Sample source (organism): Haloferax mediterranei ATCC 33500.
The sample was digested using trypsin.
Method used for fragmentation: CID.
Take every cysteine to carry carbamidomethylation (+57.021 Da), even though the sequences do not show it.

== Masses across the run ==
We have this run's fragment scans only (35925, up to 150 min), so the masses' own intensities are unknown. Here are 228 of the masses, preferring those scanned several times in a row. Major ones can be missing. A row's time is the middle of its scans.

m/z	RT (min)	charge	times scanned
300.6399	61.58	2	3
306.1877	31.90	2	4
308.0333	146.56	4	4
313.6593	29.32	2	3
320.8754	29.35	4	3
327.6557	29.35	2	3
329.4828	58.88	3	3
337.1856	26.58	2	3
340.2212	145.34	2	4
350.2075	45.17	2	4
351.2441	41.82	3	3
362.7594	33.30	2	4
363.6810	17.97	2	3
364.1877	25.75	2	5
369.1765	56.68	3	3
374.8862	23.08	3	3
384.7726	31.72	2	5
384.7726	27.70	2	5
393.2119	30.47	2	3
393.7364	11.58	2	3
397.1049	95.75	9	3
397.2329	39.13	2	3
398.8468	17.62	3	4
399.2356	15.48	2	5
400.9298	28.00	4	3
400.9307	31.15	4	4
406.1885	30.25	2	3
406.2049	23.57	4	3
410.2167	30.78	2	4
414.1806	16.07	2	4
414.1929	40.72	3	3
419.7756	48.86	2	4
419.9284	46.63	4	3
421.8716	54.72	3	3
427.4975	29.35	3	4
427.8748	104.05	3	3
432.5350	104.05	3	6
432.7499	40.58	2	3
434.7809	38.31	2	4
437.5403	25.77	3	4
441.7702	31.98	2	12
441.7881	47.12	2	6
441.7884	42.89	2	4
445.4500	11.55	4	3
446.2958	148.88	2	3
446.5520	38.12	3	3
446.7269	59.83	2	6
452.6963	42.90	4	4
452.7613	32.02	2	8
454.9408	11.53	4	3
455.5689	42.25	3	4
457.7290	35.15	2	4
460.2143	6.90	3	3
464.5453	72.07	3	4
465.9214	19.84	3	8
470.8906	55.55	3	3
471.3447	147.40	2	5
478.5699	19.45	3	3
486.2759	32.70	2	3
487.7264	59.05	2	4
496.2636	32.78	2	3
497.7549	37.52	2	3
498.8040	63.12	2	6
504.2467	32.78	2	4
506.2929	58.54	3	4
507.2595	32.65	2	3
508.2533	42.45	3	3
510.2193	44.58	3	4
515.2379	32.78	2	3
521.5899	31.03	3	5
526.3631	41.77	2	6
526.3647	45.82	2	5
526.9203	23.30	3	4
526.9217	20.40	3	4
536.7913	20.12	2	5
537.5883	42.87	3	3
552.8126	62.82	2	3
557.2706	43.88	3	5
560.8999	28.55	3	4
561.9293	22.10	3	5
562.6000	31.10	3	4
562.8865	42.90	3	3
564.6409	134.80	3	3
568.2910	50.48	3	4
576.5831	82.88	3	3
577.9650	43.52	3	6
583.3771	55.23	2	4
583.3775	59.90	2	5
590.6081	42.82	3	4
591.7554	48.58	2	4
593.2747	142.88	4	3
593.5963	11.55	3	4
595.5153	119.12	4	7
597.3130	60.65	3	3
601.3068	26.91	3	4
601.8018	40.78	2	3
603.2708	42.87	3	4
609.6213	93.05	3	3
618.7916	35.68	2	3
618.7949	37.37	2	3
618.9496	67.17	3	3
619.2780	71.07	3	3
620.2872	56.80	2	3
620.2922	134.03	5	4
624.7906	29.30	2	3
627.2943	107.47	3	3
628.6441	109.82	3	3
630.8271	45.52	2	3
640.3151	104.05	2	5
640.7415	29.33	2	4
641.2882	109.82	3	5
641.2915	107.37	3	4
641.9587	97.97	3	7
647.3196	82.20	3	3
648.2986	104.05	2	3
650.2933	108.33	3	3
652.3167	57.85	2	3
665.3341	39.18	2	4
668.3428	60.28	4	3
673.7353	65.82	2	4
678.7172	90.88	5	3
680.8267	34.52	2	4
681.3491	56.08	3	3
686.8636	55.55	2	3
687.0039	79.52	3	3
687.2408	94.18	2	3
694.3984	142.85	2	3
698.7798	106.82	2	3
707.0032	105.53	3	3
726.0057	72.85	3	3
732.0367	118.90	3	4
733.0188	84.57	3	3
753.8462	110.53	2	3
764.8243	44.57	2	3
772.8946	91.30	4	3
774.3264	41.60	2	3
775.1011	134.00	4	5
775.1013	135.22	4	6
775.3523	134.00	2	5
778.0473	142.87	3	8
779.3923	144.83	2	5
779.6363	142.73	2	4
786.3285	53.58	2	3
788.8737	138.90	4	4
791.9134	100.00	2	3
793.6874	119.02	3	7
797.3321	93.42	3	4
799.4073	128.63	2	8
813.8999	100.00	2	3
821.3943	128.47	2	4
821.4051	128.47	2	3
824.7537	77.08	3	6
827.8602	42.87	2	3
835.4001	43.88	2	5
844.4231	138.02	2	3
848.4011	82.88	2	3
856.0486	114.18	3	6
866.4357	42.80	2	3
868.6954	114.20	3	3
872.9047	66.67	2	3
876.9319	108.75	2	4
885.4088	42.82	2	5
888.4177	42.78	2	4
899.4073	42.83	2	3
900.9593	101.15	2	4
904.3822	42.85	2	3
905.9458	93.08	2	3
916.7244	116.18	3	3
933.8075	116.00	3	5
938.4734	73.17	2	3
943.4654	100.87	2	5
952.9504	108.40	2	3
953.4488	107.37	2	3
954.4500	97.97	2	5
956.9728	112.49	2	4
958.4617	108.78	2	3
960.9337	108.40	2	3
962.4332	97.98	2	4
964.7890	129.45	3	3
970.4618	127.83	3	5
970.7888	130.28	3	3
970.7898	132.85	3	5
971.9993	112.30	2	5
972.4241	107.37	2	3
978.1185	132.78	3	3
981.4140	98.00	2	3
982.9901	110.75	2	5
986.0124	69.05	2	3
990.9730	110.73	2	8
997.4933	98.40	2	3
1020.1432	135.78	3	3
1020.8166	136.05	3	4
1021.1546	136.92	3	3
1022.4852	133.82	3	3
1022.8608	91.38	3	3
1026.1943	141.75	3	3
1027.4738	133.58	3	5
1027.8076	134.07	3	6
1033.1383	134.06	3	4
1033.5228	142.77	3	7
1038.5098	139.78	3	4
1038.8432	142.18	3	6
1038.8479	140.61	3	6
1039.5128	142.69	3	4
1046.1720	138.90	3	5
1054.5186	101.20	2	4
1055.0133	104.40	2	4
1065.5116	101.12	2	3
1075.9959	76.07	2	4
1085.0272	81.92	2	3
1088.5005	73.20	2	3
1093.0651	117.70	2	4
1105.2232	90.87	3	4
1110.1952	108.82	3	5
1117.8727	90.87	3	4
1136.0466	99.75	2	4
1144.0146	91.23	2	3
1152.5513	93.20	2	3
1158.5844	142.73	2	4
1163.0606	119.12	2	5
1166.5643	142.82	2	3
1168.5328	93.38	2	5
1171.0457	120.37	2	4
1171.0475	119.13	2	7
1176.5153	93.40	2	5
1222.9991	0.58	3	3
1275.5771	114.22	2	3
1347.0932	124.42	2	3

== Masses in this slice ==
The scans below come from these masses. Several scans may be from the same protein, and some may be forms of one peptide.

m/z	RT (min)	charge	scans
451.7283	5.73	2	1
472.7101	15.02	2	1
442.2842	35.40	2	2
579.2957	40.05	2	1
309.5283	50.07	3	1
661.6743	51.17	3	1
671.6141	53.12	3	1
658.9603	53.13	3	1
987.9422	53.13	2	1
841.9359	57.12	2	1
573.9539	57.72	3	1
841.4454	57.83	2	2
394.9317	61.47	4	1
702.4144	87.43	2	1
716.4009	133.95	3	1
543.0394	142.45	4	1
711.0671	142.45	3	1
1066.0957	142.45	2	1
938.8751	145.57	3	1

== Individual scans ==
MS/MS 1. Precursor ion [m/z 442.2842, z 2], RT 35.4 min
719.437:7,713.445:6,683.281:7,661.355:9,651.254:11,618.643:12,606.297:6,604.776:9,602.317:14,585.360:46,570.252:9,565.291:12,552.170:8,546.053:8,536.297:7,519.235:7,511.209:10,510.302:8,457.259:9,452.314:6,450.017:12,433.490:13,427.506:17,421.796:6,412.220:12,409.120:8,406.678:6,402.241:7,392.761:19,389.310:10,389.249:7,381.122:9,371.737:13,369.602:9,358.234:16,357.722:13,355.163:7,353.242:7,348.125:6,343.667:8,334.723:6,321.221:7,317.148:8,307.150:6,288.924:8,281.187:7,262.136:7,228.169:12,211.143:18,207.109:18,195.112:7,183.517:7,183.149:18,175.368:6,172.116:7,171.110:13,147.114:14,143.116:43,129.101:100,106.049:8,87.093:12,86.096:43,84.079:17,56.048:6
Fragment matches: 84.079 [immonium K-NH3] | 86.096 [immonium L/I] | 129.101 [y(1)-H2O+] | 143.116 [a(2)+] | 147.114 [y(1)+] | 171.110 [b(2)+] | 262.136 [y(2)+] | 452.314 [internal-LKPL] | 585.360 [y(5)+] | 713.445 [y(6)+] | 719.437 [b(7)-H2O+]
Peptide call: GLKPLLDK
Probability correct: 95%

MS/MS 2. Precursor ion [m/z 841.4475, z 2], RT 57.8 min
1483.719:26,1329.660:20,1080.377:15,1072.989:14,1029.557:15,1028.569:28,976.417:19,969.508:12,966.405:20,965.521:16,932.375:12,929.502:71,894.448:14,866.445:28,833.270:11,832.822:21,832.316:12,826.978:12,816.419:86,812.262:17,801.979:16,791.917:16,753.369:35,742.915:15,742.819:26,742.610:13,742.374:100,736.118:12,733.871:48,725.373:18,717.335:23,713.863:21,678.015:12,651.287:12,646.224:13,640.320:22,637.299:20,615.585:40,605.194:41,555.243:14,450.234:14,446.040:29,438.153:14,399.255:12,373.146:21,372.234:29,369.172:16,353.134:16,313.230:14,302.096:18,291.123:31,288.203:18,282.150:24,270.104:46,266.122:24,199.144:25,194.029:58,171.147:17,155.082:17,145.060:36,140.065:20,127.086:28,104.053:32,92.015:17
Fragment matches: 171.147 [a(2)+] | 199.144 [b(2)+] | 288.203 [y(2)+] | 302.096 [internal-DGE] | 450.234 [b(5)-H2O+] | 713.863 [y(13)++] | 733.871 [y(14)-NH3++] | 742.374 [y(14)++] | 753.369 [b(8)+] | 791.917 [y(15)++] | 816.419 [y(7)+] | 866.445 [b(9)+] | 929.502 [y(8)+] | 965.521 [b(10)+] | 1028.569 [y(9)+] | 1329.660 [y(12)+] | 1483.719 [y(14)+]
Peptide call: VVGPDGEVIVNGEEIR
Probability correct: 99%

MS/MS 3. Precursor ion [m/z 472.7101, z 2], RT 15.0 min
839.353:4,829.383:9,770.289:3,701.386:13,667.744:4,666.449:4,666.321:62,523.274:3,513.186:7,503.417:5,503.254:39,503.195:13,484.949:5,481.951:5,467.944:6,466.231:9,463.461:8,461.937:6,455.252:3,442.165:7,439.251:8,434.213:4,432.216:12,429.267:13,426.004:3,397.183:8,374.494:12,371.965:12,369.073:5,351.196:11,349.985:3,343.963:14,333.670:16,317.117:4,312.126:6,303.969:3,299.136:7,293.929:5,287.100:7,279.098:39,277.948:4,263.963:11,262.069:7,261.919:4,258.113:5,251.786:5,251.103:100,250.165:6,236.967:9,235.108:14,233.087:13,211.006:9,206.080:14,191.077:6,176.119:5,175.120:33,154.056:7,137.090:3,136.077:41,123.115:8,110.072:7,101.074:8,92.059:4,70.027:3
Fragment matches: 136.077 [immonium Y] | 175.120 [y(1)+] | 235.108 [internal-YA] | 251.103 [a(2)+] | 279.098 [b(2)+] | 333.670 [y(5)++] | 432.216 [y(3)+] | 442.165 [b(3)+] | 503.254 [y(4)+] | 666.321 [y(5)+] | 770.289 [b(6)+] | 829.383 [y(6)+]
Peptide call: DYYAQER
Probability correct: 90%

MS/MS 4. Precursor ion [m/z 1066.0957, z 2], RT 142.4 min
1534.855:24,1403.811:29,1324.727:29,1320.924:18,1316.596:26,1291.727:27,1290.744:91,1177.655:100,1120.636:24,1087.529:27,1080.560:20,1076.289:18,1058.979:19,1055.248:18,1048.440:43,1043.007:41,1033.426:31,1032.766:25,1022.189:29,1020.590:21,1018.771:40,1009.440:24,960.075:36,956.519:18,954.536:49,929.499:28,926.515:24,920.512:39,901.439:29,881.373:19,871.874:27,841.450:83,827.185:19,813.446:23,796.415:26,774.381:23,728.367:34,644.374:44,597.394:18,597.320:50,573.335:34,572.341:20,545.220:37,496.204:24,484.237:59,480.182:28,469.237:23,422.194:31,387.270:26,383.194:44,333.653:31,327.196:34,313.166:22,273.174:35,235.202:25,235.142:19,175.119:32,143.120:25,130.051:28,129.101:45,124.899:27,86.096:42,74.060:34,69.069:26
Fragment matches: 74.060 [immonium T] | 86.096 [immonium L/I] | 175.119 [y(1)+] | 383.194 [b(4)+] | 387.270 [y(3)+] | 484.237 [b(5)+] | 573.335 [y(5)+] | 597.320 [b(6)+] | 644.374 [y(6)+] | 728.367 [b(7)+] | 841.450 [b(8)+] | 920.512 [y(8)+] | 954.536 [b(9)+] | 1120.636 [y(10)+] | 1177.655 [y(11)+] | 1290.744 [y(12)+] | 1403.811 [y(13)+] | 1534.855 [y(14)+]
Peptide call: LPGDTLMILGTVIYAADLVR
Probability correct: 99%

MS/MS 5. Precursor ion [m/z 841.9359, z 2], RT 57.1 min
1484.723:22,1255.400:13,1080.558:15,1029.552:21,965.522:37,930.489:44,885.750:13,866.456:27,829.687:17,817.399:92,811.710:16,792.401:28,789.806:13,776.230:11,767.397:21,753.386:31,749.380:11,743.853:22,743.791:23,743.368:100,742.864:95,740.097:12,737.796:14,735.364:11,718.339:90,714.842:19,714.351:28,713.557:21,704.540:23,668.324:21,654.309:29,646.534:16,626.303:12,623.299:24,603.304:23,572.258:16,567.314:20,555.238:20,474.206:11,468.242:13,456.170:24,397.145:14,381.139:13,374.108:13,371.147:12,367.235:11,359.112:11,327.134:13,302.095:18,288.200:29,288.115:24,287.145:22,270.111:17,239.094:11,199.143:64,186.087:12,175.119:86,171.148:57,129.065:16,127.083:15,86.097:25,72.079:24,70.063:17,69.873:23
Compared with scan 2, the neutral mass is about 0.98 Da heavier. The peaks in common include scan 2's b(2)+, b(8)+, b(9)+, b(10)+ and y(2)+. Shifted by that mass, divided by the ion's charge: scan 2's y(7)+ to 817.399, y(8)+ to 930.489, y(9)+ to 1029.552, y(13)++ to 714.351, y(14)+ to 1484.723.
Fragment matches: 70.063 [immonium P] | 72.079 [immonium V] | 86.097 [immonium L/I] | 171.148 [a(2)+] | 175.119 [y(1)+] | 199.143 [b(2)+] | 288.200 [y(2)+] | 302.095 [internal-DGE] | 468.242 [b(5)+] | 603.304 [y(5)+] | 654.309 [b(7)+] | 714.351 [y(13)++] | 718.339 [y(6)+] | 735.364 [b(8)-H2O+] | 742.864 [y(14)++] | 743.368 [y(14)++ 13C] | 753.386 [b(8)+] | 792.401 [y(15)++] | 817.399 [y(7)+] | 866.456 [b(9)+] | 930.489 [y(8)+] | 965.522 [b(10)+] | 1029.552 [y(9)+] | 1080.558 [b(11)+] | 1484.723 [y(14)+]
Peptide call: VVGPDGEVIVN[+0.9840]GEEIR
Probability correct: 99%

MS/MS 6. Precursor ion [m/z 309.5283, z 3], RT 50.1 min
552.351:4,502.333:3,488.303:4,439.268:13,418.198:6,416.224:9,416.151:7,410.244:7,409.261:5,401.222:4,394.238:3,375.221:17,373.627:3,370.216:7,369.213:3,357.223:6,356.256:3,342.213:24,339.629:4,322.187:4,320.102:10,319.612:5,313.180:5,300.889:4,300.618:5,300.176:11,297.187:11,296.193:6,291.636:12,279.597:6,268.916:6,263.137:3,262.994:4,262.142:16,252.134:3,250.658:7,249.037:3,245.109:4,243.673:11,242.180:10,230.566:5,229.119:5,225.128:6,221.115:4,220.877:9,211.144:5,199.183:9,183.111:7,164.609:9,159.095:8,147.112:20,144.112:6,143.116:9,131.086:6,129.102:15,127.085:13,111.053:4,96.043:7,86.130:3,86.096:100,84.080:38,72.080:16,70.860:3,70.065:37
Fragment matches: 70.065 [immonium P] | 84.080 [immonium K-NH3] | 86.096 [immonium L/I] | 129.102 [y(1)-H2O+] | 147.112 [y(1)+] | 245.109 [y(2)-NH3+] | 262.142 [y(2)+] | 342.213 [b(3)+] | 375.221 [y(3)+] | 439.268 [b(4)+] | 488.303 [y(4)+] | 552.351 [b(5)+]
Peptide call: [+43.0058]-GLKPLLDK
Probability correct: 65%
Also possible: GLK[+43.0058]PLLDK 20%
Positional isomers that this scan does not fully resolve.

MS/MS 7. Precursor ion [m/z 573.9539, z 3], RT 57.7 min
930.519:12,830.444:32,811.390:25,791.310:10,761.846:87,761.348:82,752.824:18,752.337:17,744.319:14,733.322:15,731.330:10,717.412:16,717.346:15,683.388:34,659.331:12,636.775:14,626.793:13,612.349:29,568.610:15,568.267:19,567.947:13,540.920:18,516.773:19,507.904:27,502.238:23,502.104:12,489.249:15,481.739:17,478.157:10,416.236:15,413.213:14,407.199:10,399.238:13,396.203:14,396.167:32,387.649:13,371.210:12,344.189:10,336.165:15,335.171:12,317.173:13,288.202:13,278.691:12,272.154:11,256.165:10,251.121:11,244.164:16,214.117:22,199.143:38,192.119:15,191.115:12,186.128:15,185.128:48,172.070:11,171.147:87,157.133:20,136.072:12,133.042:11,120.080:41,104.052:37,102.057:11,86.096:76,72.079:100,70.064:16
Fragment matches: none made
Peptide call: none found

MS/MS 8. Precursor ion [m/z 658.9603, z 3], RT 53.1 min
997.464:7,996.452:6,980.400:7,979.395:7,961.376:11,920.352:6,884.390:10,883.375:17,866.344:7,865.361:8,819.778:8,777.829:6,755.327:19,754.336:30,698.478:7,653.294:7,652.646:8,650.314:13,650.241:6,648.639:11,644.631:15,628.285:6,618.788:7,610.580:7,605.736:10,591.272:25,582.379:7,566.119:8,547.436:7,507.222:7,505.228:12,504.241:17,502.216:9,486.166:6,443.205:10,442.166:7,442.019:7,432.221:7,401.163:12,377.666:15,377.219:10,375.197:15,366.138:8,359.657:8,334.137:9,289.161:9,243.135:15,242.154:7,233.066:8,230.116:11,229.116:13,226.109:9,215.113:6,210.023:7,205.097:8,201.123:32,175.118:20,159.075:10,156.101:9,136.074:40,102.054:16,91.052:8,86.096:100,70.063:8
Fragment matches: 86.096 [immonium L/I] | 102.054 [immonium E] | 136.074 [immonium Y] | 159.075 [internal-GT] | 175.118 [y(1)+] | 201.123 [a(2)+] | 229.116 [b(2)+] | 375.197 [y(3)+] | 377.666 [y(6)++] | 401.163 [b(4)+] | 502.216 [b(5)+] | 504.241 [y(4)+] | 591.272 [y(5)+] | 754.336 [y(6)+] | 865.361 [y(7)-H2O+] | 866.344 [y(7)-NH3+] | 883.375 [y(7)+] | 961.376 [b(10)-H2O+] | 979.395 [b(10)+] | 980.400 [b(10)+ 13C] | 996.452 [y(8)+] | 997.464 [y(8)+ 13C]
Peptide call: DLDGTYEGGAIEYSEAER
Probability correct: 99%

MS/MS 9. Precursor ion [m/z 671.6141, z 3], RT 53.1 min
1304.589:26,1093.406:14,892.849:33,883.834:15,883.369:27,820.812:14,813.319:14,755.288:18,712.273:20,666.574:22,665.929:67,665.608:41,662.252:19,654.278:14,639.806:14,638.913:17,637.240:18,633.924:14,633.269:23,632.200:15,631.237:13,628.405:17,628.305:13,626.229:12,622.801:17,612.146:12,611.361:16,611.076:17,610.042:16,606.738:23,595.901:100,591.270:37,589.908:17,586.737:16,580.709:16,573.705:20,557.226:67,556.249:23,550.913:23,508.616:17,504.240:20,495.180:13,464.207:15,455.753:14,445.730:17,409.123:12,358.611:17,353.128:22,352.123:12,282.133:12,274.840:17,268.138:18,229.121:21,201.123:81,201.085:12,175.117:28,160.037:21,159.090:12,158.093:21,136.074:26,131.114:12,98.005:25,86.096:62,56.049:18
Fragment matches: 86.096 [immonium L/I] | 136.074 [immonium Y] | 158.093 [y(1)-NH3+] | 175.117 [y(1)+] | 201.123 [a(2)+] | 229.121 [b(2)+] | 504.240 [y(4)+] | 557.226 [y(15)+++] | 591.270 [y(5)+] | 665.608 [parent-H2O+++] | 665.929 [parent-NH3+++] | 883.369 [y(7)+] | 883.834 [y(16)-H2O++] | 892.849 [y(16)++]
Peptide call: DLDGTYEGGAIEYSEAER with a potassium ion in place of a proton (+37.956 Da); the site is not settled
Probability correct: 40%

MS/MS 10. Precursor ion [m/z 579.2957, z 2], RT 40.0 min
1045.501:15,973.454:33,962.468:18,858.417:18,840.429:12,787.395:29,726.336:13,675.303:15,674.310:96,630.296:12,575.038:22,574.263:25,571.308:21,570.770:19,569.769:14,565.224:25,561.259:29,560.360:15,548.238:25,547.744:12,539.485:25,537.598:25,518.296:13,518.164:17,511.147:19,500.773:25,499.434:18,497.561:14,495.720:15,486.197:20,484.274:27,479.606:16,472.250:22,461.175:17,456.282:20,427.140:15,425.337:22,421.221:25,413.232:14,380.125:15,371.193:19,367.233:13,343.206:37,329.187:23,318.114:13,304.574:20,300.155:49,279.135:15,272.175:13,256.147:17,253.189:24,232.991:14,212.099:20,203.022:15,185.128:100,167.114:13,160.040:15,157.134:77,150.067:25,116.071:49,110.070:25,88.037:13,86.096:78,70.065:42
Fragment matches: 70.065 [immonium P] | 86.096 [immonium L/I] | 116.071 [y(1)+] | 157.134 [a(2)+] | 185.128 [b(2)+] | 272.175 [y(2)+] | 300.155 [b(3)+] | 343.206 [y(3)+] | 371.193 [b(4)+] | 456.282 [a(5)+] | 472.250 [y(4)+] | 484.274 [b(5)+] | 570.770 [parent-NH3++] | 571.308 [b(6)+] | 674.310 [y(6)+] | 787.395 [y(7)+] | 840.429 [y(8)-H2O+] | 858.417 [y(8)+] | 973.454 [y(9)+]
Peptide call: LADALSDEARP
Probability correct: 99%

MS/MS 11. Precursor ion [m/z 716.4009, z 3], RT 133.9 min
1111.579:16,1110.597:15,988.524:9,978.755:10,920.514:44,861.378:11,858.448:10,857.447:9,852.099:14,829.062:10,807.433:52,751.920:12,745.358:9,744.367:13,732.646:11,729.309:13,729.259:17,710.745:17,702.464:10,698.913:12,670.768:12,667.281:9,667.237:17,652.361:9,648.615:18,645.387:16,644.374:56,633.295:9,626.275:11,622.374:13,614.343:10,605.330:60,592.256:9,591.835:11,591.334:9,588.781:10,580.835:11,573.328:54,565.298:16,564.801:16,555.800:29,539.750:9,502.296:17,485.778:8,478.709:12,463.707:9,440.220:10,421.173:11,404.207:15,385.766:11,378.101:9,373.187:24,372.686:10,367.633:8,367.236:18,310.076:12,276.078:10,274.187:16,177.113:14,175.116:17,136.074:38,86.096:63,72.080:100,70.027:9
Compared with scan 4, the neutral mass is about 16.00 Da heavier. The peaks in common include that scan's y(1)+, y(5)+, y(6)+ and y(8)+. Shifted by that mass: that scan's b(7)+ to 744.367, b(8)+ to 857.447.
Fragment matches: 72.080 [immonium V] | 86.096 [immonium L/I] | 136.074 [immonium Y] | 175.116 [y(1)+] | 274.187 [y(2)+] | 421.173 [internal-YAAD] | 502.296 [y(4)+] | 573.328 [y(5)+] | 644.374 [y(6)+] | 744.367 [b(7)+] | 807.433 [y(7)+] | 857.447 [b(8)+] | 920.514 [y(8)+] | 1110.597 [b(11)-H2O+]
Peptide call: LPGDTLM[+15.9949]ILGTVIYAADLVR
Probability correct: 90%

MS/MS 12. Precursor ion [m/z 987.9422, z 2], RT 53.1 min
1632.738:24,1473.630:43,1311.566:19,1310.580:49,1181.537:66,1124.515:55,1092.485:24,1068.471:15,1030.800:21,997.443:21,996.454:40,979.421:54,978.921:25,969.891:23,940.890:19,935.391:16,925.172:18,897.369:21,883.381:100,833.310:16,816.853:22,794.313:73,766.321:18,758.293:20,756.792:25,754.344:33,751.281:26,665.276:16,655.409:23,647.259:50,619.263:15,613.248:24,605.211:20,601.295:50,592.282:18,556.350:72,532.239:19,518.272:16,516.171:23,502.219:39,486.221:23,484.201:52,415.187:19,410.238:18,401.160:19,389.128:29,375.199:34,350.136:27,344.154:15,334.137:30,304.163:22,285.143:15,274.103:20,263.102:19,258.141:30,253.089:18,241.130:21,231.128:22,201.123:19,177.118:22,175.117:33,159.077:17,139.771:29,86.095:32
The same neutral mass as scan 8, in a different charge state and at about the same time. The peaks in common include that scan's b(4)+, b(5)+, y(1)+, y(3)+, y(6)+, y(7)+ and y(8)+.
Fragment matches: 86.095 [immonium L/I] | 159.077 [internal-GT] | 175.117 [y(1)+] | 201.123 [a(2)+] | 274.103 [internal-DGT] | 304.163 [y(2)+] | 350.136 [internal-YEG] | 375.199 [y(3)+] | 401.160 [b(4)+] | 484.201 [b(5)-H2O+] | 502.219 [b(5)+] | 647.259 [b(6)-H2O+] | 665.276 [b(6)+] | 754.344 [y(6)+] | 766.321 [a(7)+] | 794.313 [b(7)+] | 883.381 [y(7)+] | 978.921 [parent-H2O++] | 979.421 [parent-NH3++] | 996.454 [y(8)+] | 1092.485 [b(11)+] | 1124.515 [y(10)+] | 1181.537 [y(11)+] | 1310.580 [y(12)+] | 1473.630 [y(13)+]
Peptide call: DLDGTYEGGAIEYSEAER
Probability correct: 90%

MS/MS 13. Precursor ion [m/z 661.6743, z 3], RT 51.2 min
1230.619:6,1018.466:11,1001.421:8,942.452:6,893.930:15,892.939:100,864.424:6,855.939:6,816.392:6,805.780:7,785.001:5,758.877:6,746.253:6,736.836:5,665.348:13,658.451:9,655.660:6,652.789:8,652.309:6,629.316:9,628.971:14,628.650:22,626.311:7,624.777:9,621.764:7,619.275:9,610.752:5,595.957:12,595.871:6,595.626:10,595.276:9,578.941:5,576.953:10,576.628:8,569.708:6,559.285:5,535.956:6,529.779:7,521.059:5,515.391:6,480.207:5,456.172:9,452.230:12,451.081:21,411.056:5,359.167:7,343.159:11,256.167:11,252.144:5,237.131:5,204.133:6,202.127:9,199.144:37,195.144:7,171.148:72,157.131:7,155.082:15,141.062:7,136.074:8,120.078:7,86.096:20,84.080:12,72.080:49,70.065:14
Compared with scan 5, the neutral mass is about 300.14 Da heavier. Shared peaks include scan 5's b(2)+. Moved by the same mass, divided by the ion's charge: that scan's y(6)+ to 1018.466 (y(9)+ here), y(8)+ to 1230.619 (y(11)+ here), y(13)++ to 864.424 (y(16)++ here), y(14)++ to 892.939 (y(17)++ here).
Fragment matches: 70.065 [immonium P] | 72.080 [immonium V] | 84.080 [immonium K-NH3] | 86.096 [immonium L/I] | 155.082 [internal-GP] | 171.148 [a(2)+] | 199.144 [b(2)+] | 204.133 [y(2)+] | 256.167 [b(3)+] | 452.230 [y(8)++] | 559.285 [y(10)++] | 595.626 [y(17)+++] | 595.957 [y(17)+++ 13C] | 628.650 [y(18)+++] | 655.660 [parent-H2O+++] | 665.348 [y(12)++] | 864.424 [y(16)++] | 892.939 [y(17)++] | 1018.466 [y(9)+] | 1230.619 [y(11)+]
Peptide call: VVGPDGEVIVN[+0.9840]GEEIRDGK
Probability correct: 85%

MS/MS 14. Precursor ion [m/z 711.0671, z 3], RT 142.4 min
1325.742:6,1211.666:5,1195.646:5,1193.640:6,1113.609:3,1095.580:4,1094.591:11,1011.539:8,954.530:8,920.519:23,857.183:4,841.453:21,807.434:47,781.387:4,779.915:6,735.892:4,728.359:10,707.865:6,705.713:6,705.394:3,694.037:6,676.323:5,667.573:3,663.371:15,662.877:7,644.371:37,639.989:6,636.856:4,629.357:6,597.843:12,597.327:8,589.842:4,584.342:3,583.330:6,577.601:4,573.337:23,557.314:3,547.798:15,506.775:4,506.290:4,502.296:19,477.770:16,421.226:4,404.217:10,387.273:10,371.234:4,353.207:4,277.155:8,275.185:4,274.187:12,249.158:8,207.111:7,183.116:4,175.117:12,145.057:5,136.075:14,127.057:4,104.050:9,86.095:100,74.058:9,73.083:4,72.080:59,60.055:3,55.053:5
The same neutral mass as scan 4, at another charge and at about the same time. Shared peaks include scan 4's b(7)+, b(8)+, b(9)+, y(1)+, y(3)+, y(5)+, y(6)+ and y(8)+.
Fragment matches: 72.080 [immonium V] | 73.083 [immonium V 13C] | 86.095 [immonium L/I] | 104.050 [immonium M] | 136.075 [immonium Y] | 175.117 [y(1)+] | 249.158 [internal-IY-CO] | 274.187 [y(2)+] | 277.155 [internal-IY] | 387.273 [y(3)+] | 404.217 [y(7)++] | 502.296 [y(4)+] | 573.337 [y(5)+] | 597.327 [b(6)+] | 644.371 [y(6)+] | 705.394 [parent-NH3+++] | 728.359 [b(7)+] | 807.434 [y(7)+] | 841.453 [b(8)+] | 920.519 [y(8)+] | 954.530 [b(9)+] | 1011.539 [b(10)+] | 1094.591 [b(11)-H2O+] | 1193.640 [b(12)-H2O+] | 1211.666 [b(12)+]
Peptide call: LPGDTLMILGTVIYAADLVR
Probability correct: 99%

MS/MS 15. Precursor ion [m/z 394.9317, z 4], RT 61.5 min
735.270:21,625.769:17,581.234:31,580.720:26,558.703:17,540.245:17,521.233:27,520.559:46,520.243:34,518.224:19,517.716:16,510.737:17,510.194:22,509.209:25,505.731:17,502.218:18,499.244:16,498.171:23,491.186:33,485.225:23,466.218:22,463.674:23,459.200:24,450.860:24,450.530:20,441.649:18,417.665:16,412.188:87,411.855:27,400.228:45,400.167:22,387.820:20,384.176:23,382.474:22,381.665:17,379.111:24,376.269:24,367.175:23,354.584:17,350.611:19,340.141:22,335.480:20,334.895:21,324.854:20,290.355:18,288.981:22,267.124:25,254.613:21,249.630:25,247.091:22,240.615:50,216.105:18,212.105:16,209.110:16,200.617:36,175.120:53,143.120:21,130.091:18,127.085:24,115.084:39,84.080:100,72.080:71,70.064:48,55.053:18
Fragment matches: none made
Peptide call: unidentified

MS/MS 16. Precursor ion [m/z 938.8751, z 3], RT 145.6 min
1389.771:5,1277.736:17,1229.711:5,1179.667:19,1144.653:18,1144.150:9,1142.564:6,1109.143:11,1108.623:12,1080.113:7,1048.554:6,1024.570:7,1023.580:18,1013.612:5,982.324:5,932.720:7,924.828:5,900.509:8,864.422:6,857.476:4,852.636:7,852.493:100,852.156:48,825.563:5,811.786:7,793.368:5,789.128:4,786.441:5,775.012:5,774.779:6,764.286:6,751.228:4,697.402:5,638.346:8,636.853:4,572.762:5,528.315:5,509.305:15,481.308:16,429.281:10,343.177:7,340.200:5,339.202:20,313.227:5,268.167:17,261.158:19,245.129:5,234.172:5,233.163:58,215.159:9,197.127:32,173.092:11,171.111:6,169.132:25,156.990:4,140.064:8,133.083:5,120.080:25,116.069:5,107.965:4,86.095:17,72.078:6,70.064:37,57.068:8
Fragment matches: 70.064 [immonium P] | 72.078 [immonium V] | 86.095 [immonium L/I] | 120.080 [immonium F] | 233.163 [a(2)+] | 261.158 [b(2)+] | 268.167 [internal-PVA] | 339.202 [internal-PVAA] | 340.200 [b(3)-H2O+] | 509.305 [internal-PVAAGL] | 528.315 [b(5)+] | 638.346 [y(11)++] | 852.156 [y(24)+++] | 852.493 [y(24)+++ 13C] | 864.422 [y(6)+] | 900.509 [y(16)++] | 1023.580 [y(18)++] | 1048.554 [y(8)+] | 1080.113 [y(19)++] | 1108.623 [y(20)++] | 1109.143 [b(22)-H2O++] | 1144.150 [y(21)++] | 1144.653 [y(21)++ 13C] | 1179.667 [y(22)++] | 1277.736 [y(24)++]
Peptide call: FIPVAAGLFVAQVLLGGLLAHFYIER
Probability correct: 90%

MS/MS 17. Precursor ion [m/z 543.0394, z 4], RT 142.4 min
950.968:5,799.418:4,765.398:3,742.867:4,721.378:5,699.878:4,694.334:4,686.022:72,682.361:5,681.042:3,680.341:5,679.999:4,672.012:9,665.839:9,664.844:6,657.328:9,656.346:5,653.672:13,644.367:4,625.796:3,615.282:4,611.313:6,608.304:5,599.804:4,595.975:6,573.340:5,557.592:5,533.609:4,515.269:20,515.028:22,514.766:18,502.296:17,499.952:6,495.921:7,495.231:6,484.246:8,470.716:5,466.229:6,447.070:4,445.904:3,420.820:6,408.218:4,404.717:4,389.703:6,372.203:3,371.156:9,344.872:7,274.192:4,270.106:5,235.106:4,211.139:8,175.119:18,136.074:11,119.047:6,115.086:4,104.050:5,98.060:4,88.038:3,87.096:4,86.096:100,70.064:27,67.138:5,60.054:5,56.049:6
Fragment matches: none made
Peptide call: unassigned

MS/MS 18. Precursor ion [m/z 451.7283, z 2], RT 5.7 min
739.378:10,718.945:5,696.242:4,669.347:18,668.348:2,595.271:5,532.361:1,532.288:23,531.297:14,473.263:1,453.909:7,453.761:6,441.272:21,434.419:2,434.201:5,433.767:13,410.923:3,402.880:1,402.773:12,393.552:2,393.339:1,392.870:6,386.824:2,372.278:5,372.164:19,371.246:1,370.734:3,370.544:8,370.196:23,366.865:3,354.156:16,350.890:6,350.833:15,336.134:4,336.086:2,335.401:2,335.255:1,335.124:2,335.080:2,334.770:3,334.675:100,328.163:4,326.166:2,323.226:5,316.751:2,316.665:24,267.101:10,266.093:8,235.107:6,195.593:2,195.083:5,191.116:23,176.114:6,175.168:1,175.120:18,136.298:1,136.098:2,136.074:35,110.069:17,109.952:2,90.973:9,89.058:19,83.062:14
Fragment matches: 110.069 [immonium H] | 136.074 [immonium Y] | 175.120 [y(1)+] | 235.107 [b(2)+] | 326.166 [y(5)-NH3++] | 334.675 [y(5)++] | 354.156 [b(3)-H2O+] | 370.196 [y(6)++] | 372.164 [b(3)+] | 531.297 [y(4)+] | 668.348 [y(5)+] | 739.378 [y(6)+]
Peptide call: YAHEQVR
Probability correct: 75%

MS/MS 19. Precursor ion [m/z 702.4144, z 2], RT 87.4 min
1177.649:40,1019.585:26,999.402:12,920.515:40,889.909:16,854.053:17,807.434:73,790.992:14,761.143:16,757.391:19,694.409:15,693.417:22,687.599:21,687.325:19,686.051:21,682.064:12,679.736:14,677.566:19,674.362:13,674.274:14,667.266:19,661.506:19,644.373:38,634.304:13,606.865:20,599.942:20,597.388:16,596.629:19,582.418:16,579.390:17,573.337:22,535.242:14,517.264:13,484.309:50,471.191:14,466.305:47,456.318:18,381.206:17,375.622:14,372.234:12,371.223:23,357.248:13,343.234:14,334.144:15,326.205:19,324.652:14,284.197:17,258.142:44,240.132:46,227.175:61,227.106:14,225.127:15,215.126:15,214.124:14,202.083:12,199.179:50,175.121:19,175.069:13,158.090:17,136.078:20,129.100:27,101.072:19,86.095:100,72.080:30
Compared with scan 4, the neutral mass is about 727.36 Da lighter. Shared peaks include scan 4's y(1)+, y(5)+, y(6)+, y(8)+ and y(11)+. Shifted by that mass: scan 4's b(9)+ to 227.175 (b(2)+ here).
Fragment matches: 72.080 [immonium V] | 86.095 [immonium L/I] | 136.078 [immonium Y] | 158.090 [y(1)-NH3+] | 175.121 [y(1)+] | 199.179 [a(2)+] | 227.175 [b(2)+] | 240.132 [internal-GTV-H2O] | 258.142 [internal-GTV] | 284.197 [b(3)+] | 456.318 [a(5)+] | 466.305 [b(5)-H2O+] | 484.309 [b(5)+] | 573.337 [y(5)+] | 579.390 [b(6)-H2O+] | 597.388 [b(6)+] | 644.373 [y(6)+] | 693.417 [parent-H2O++] | 807.434 [y(7)+] | 920.515 [y(8)+] | 1019.585 [y(9)+] | 1177.649 [y(11)+]
Peptide call: ILGTVIYAADLVR
Probability correct: 99%

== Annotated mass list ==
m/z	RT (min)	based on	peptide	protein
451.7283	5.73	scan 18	YAHEQVR (uncertain)	norB, if the peptide is right
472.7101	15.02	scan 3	DYYAQER	norB
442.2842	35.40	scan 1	GLKPLLDK	norB
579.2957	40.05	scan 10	LADALSDEARP	DNA-binding protein (I3R8J3)
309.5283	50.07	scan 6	[+43.0058]-GLKPLLDK (site uncertain)	norB
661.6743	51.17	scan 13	VVGPDGEVIVN[+0.9840]GEEIRDGK	norB
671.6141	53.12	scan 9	DLDGTYEGGAIEYSEAER, carrying a potassium ion in place of a proton (+37.956 Da) at an undetermined site (only a guess)	norB, if the peptide is right
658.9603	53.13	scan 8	DLDGTYEGGAIEYSEAER	norB
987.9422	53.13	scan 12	DLDGTYEGGAIEYSEAER	norB
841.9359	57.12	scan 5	VVGPDGEVIVN[+0.9840]GEEIR	norB
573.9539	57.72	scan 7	unknown	-
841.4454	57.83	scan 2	VVGPDGEVIVNGEEIR	norB
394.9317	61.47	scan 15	unknown	-
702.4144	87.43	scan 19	ILGTVIYAADLVR	norB
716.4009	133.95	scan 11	LPGDTLM[+15.9949]ILGTVIYAADLVR	norB
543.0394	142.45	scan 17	unknown	-
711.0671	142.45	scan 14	LPGDTLMILGTVIYAADLVR	norB
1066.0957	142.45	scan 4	LPGDTLMILGTVIYAADLVR	norB
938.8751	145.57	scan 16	FIPVAAGLFVAQVLLGGLLAHFYIER	norB

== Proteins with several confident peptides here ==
- Scans 1, 2, 3, 4, 5, 6, 8, 11, 12, 13, 14, 16 and 19: 8 peptides of Cytochrome B (norB, I3R6L7). These scans cover residues 41-59, 98-104, 127-144, 276-301, 429-436 and 715-734 of its 761 residues. Scans 9 and 18 may belong here too.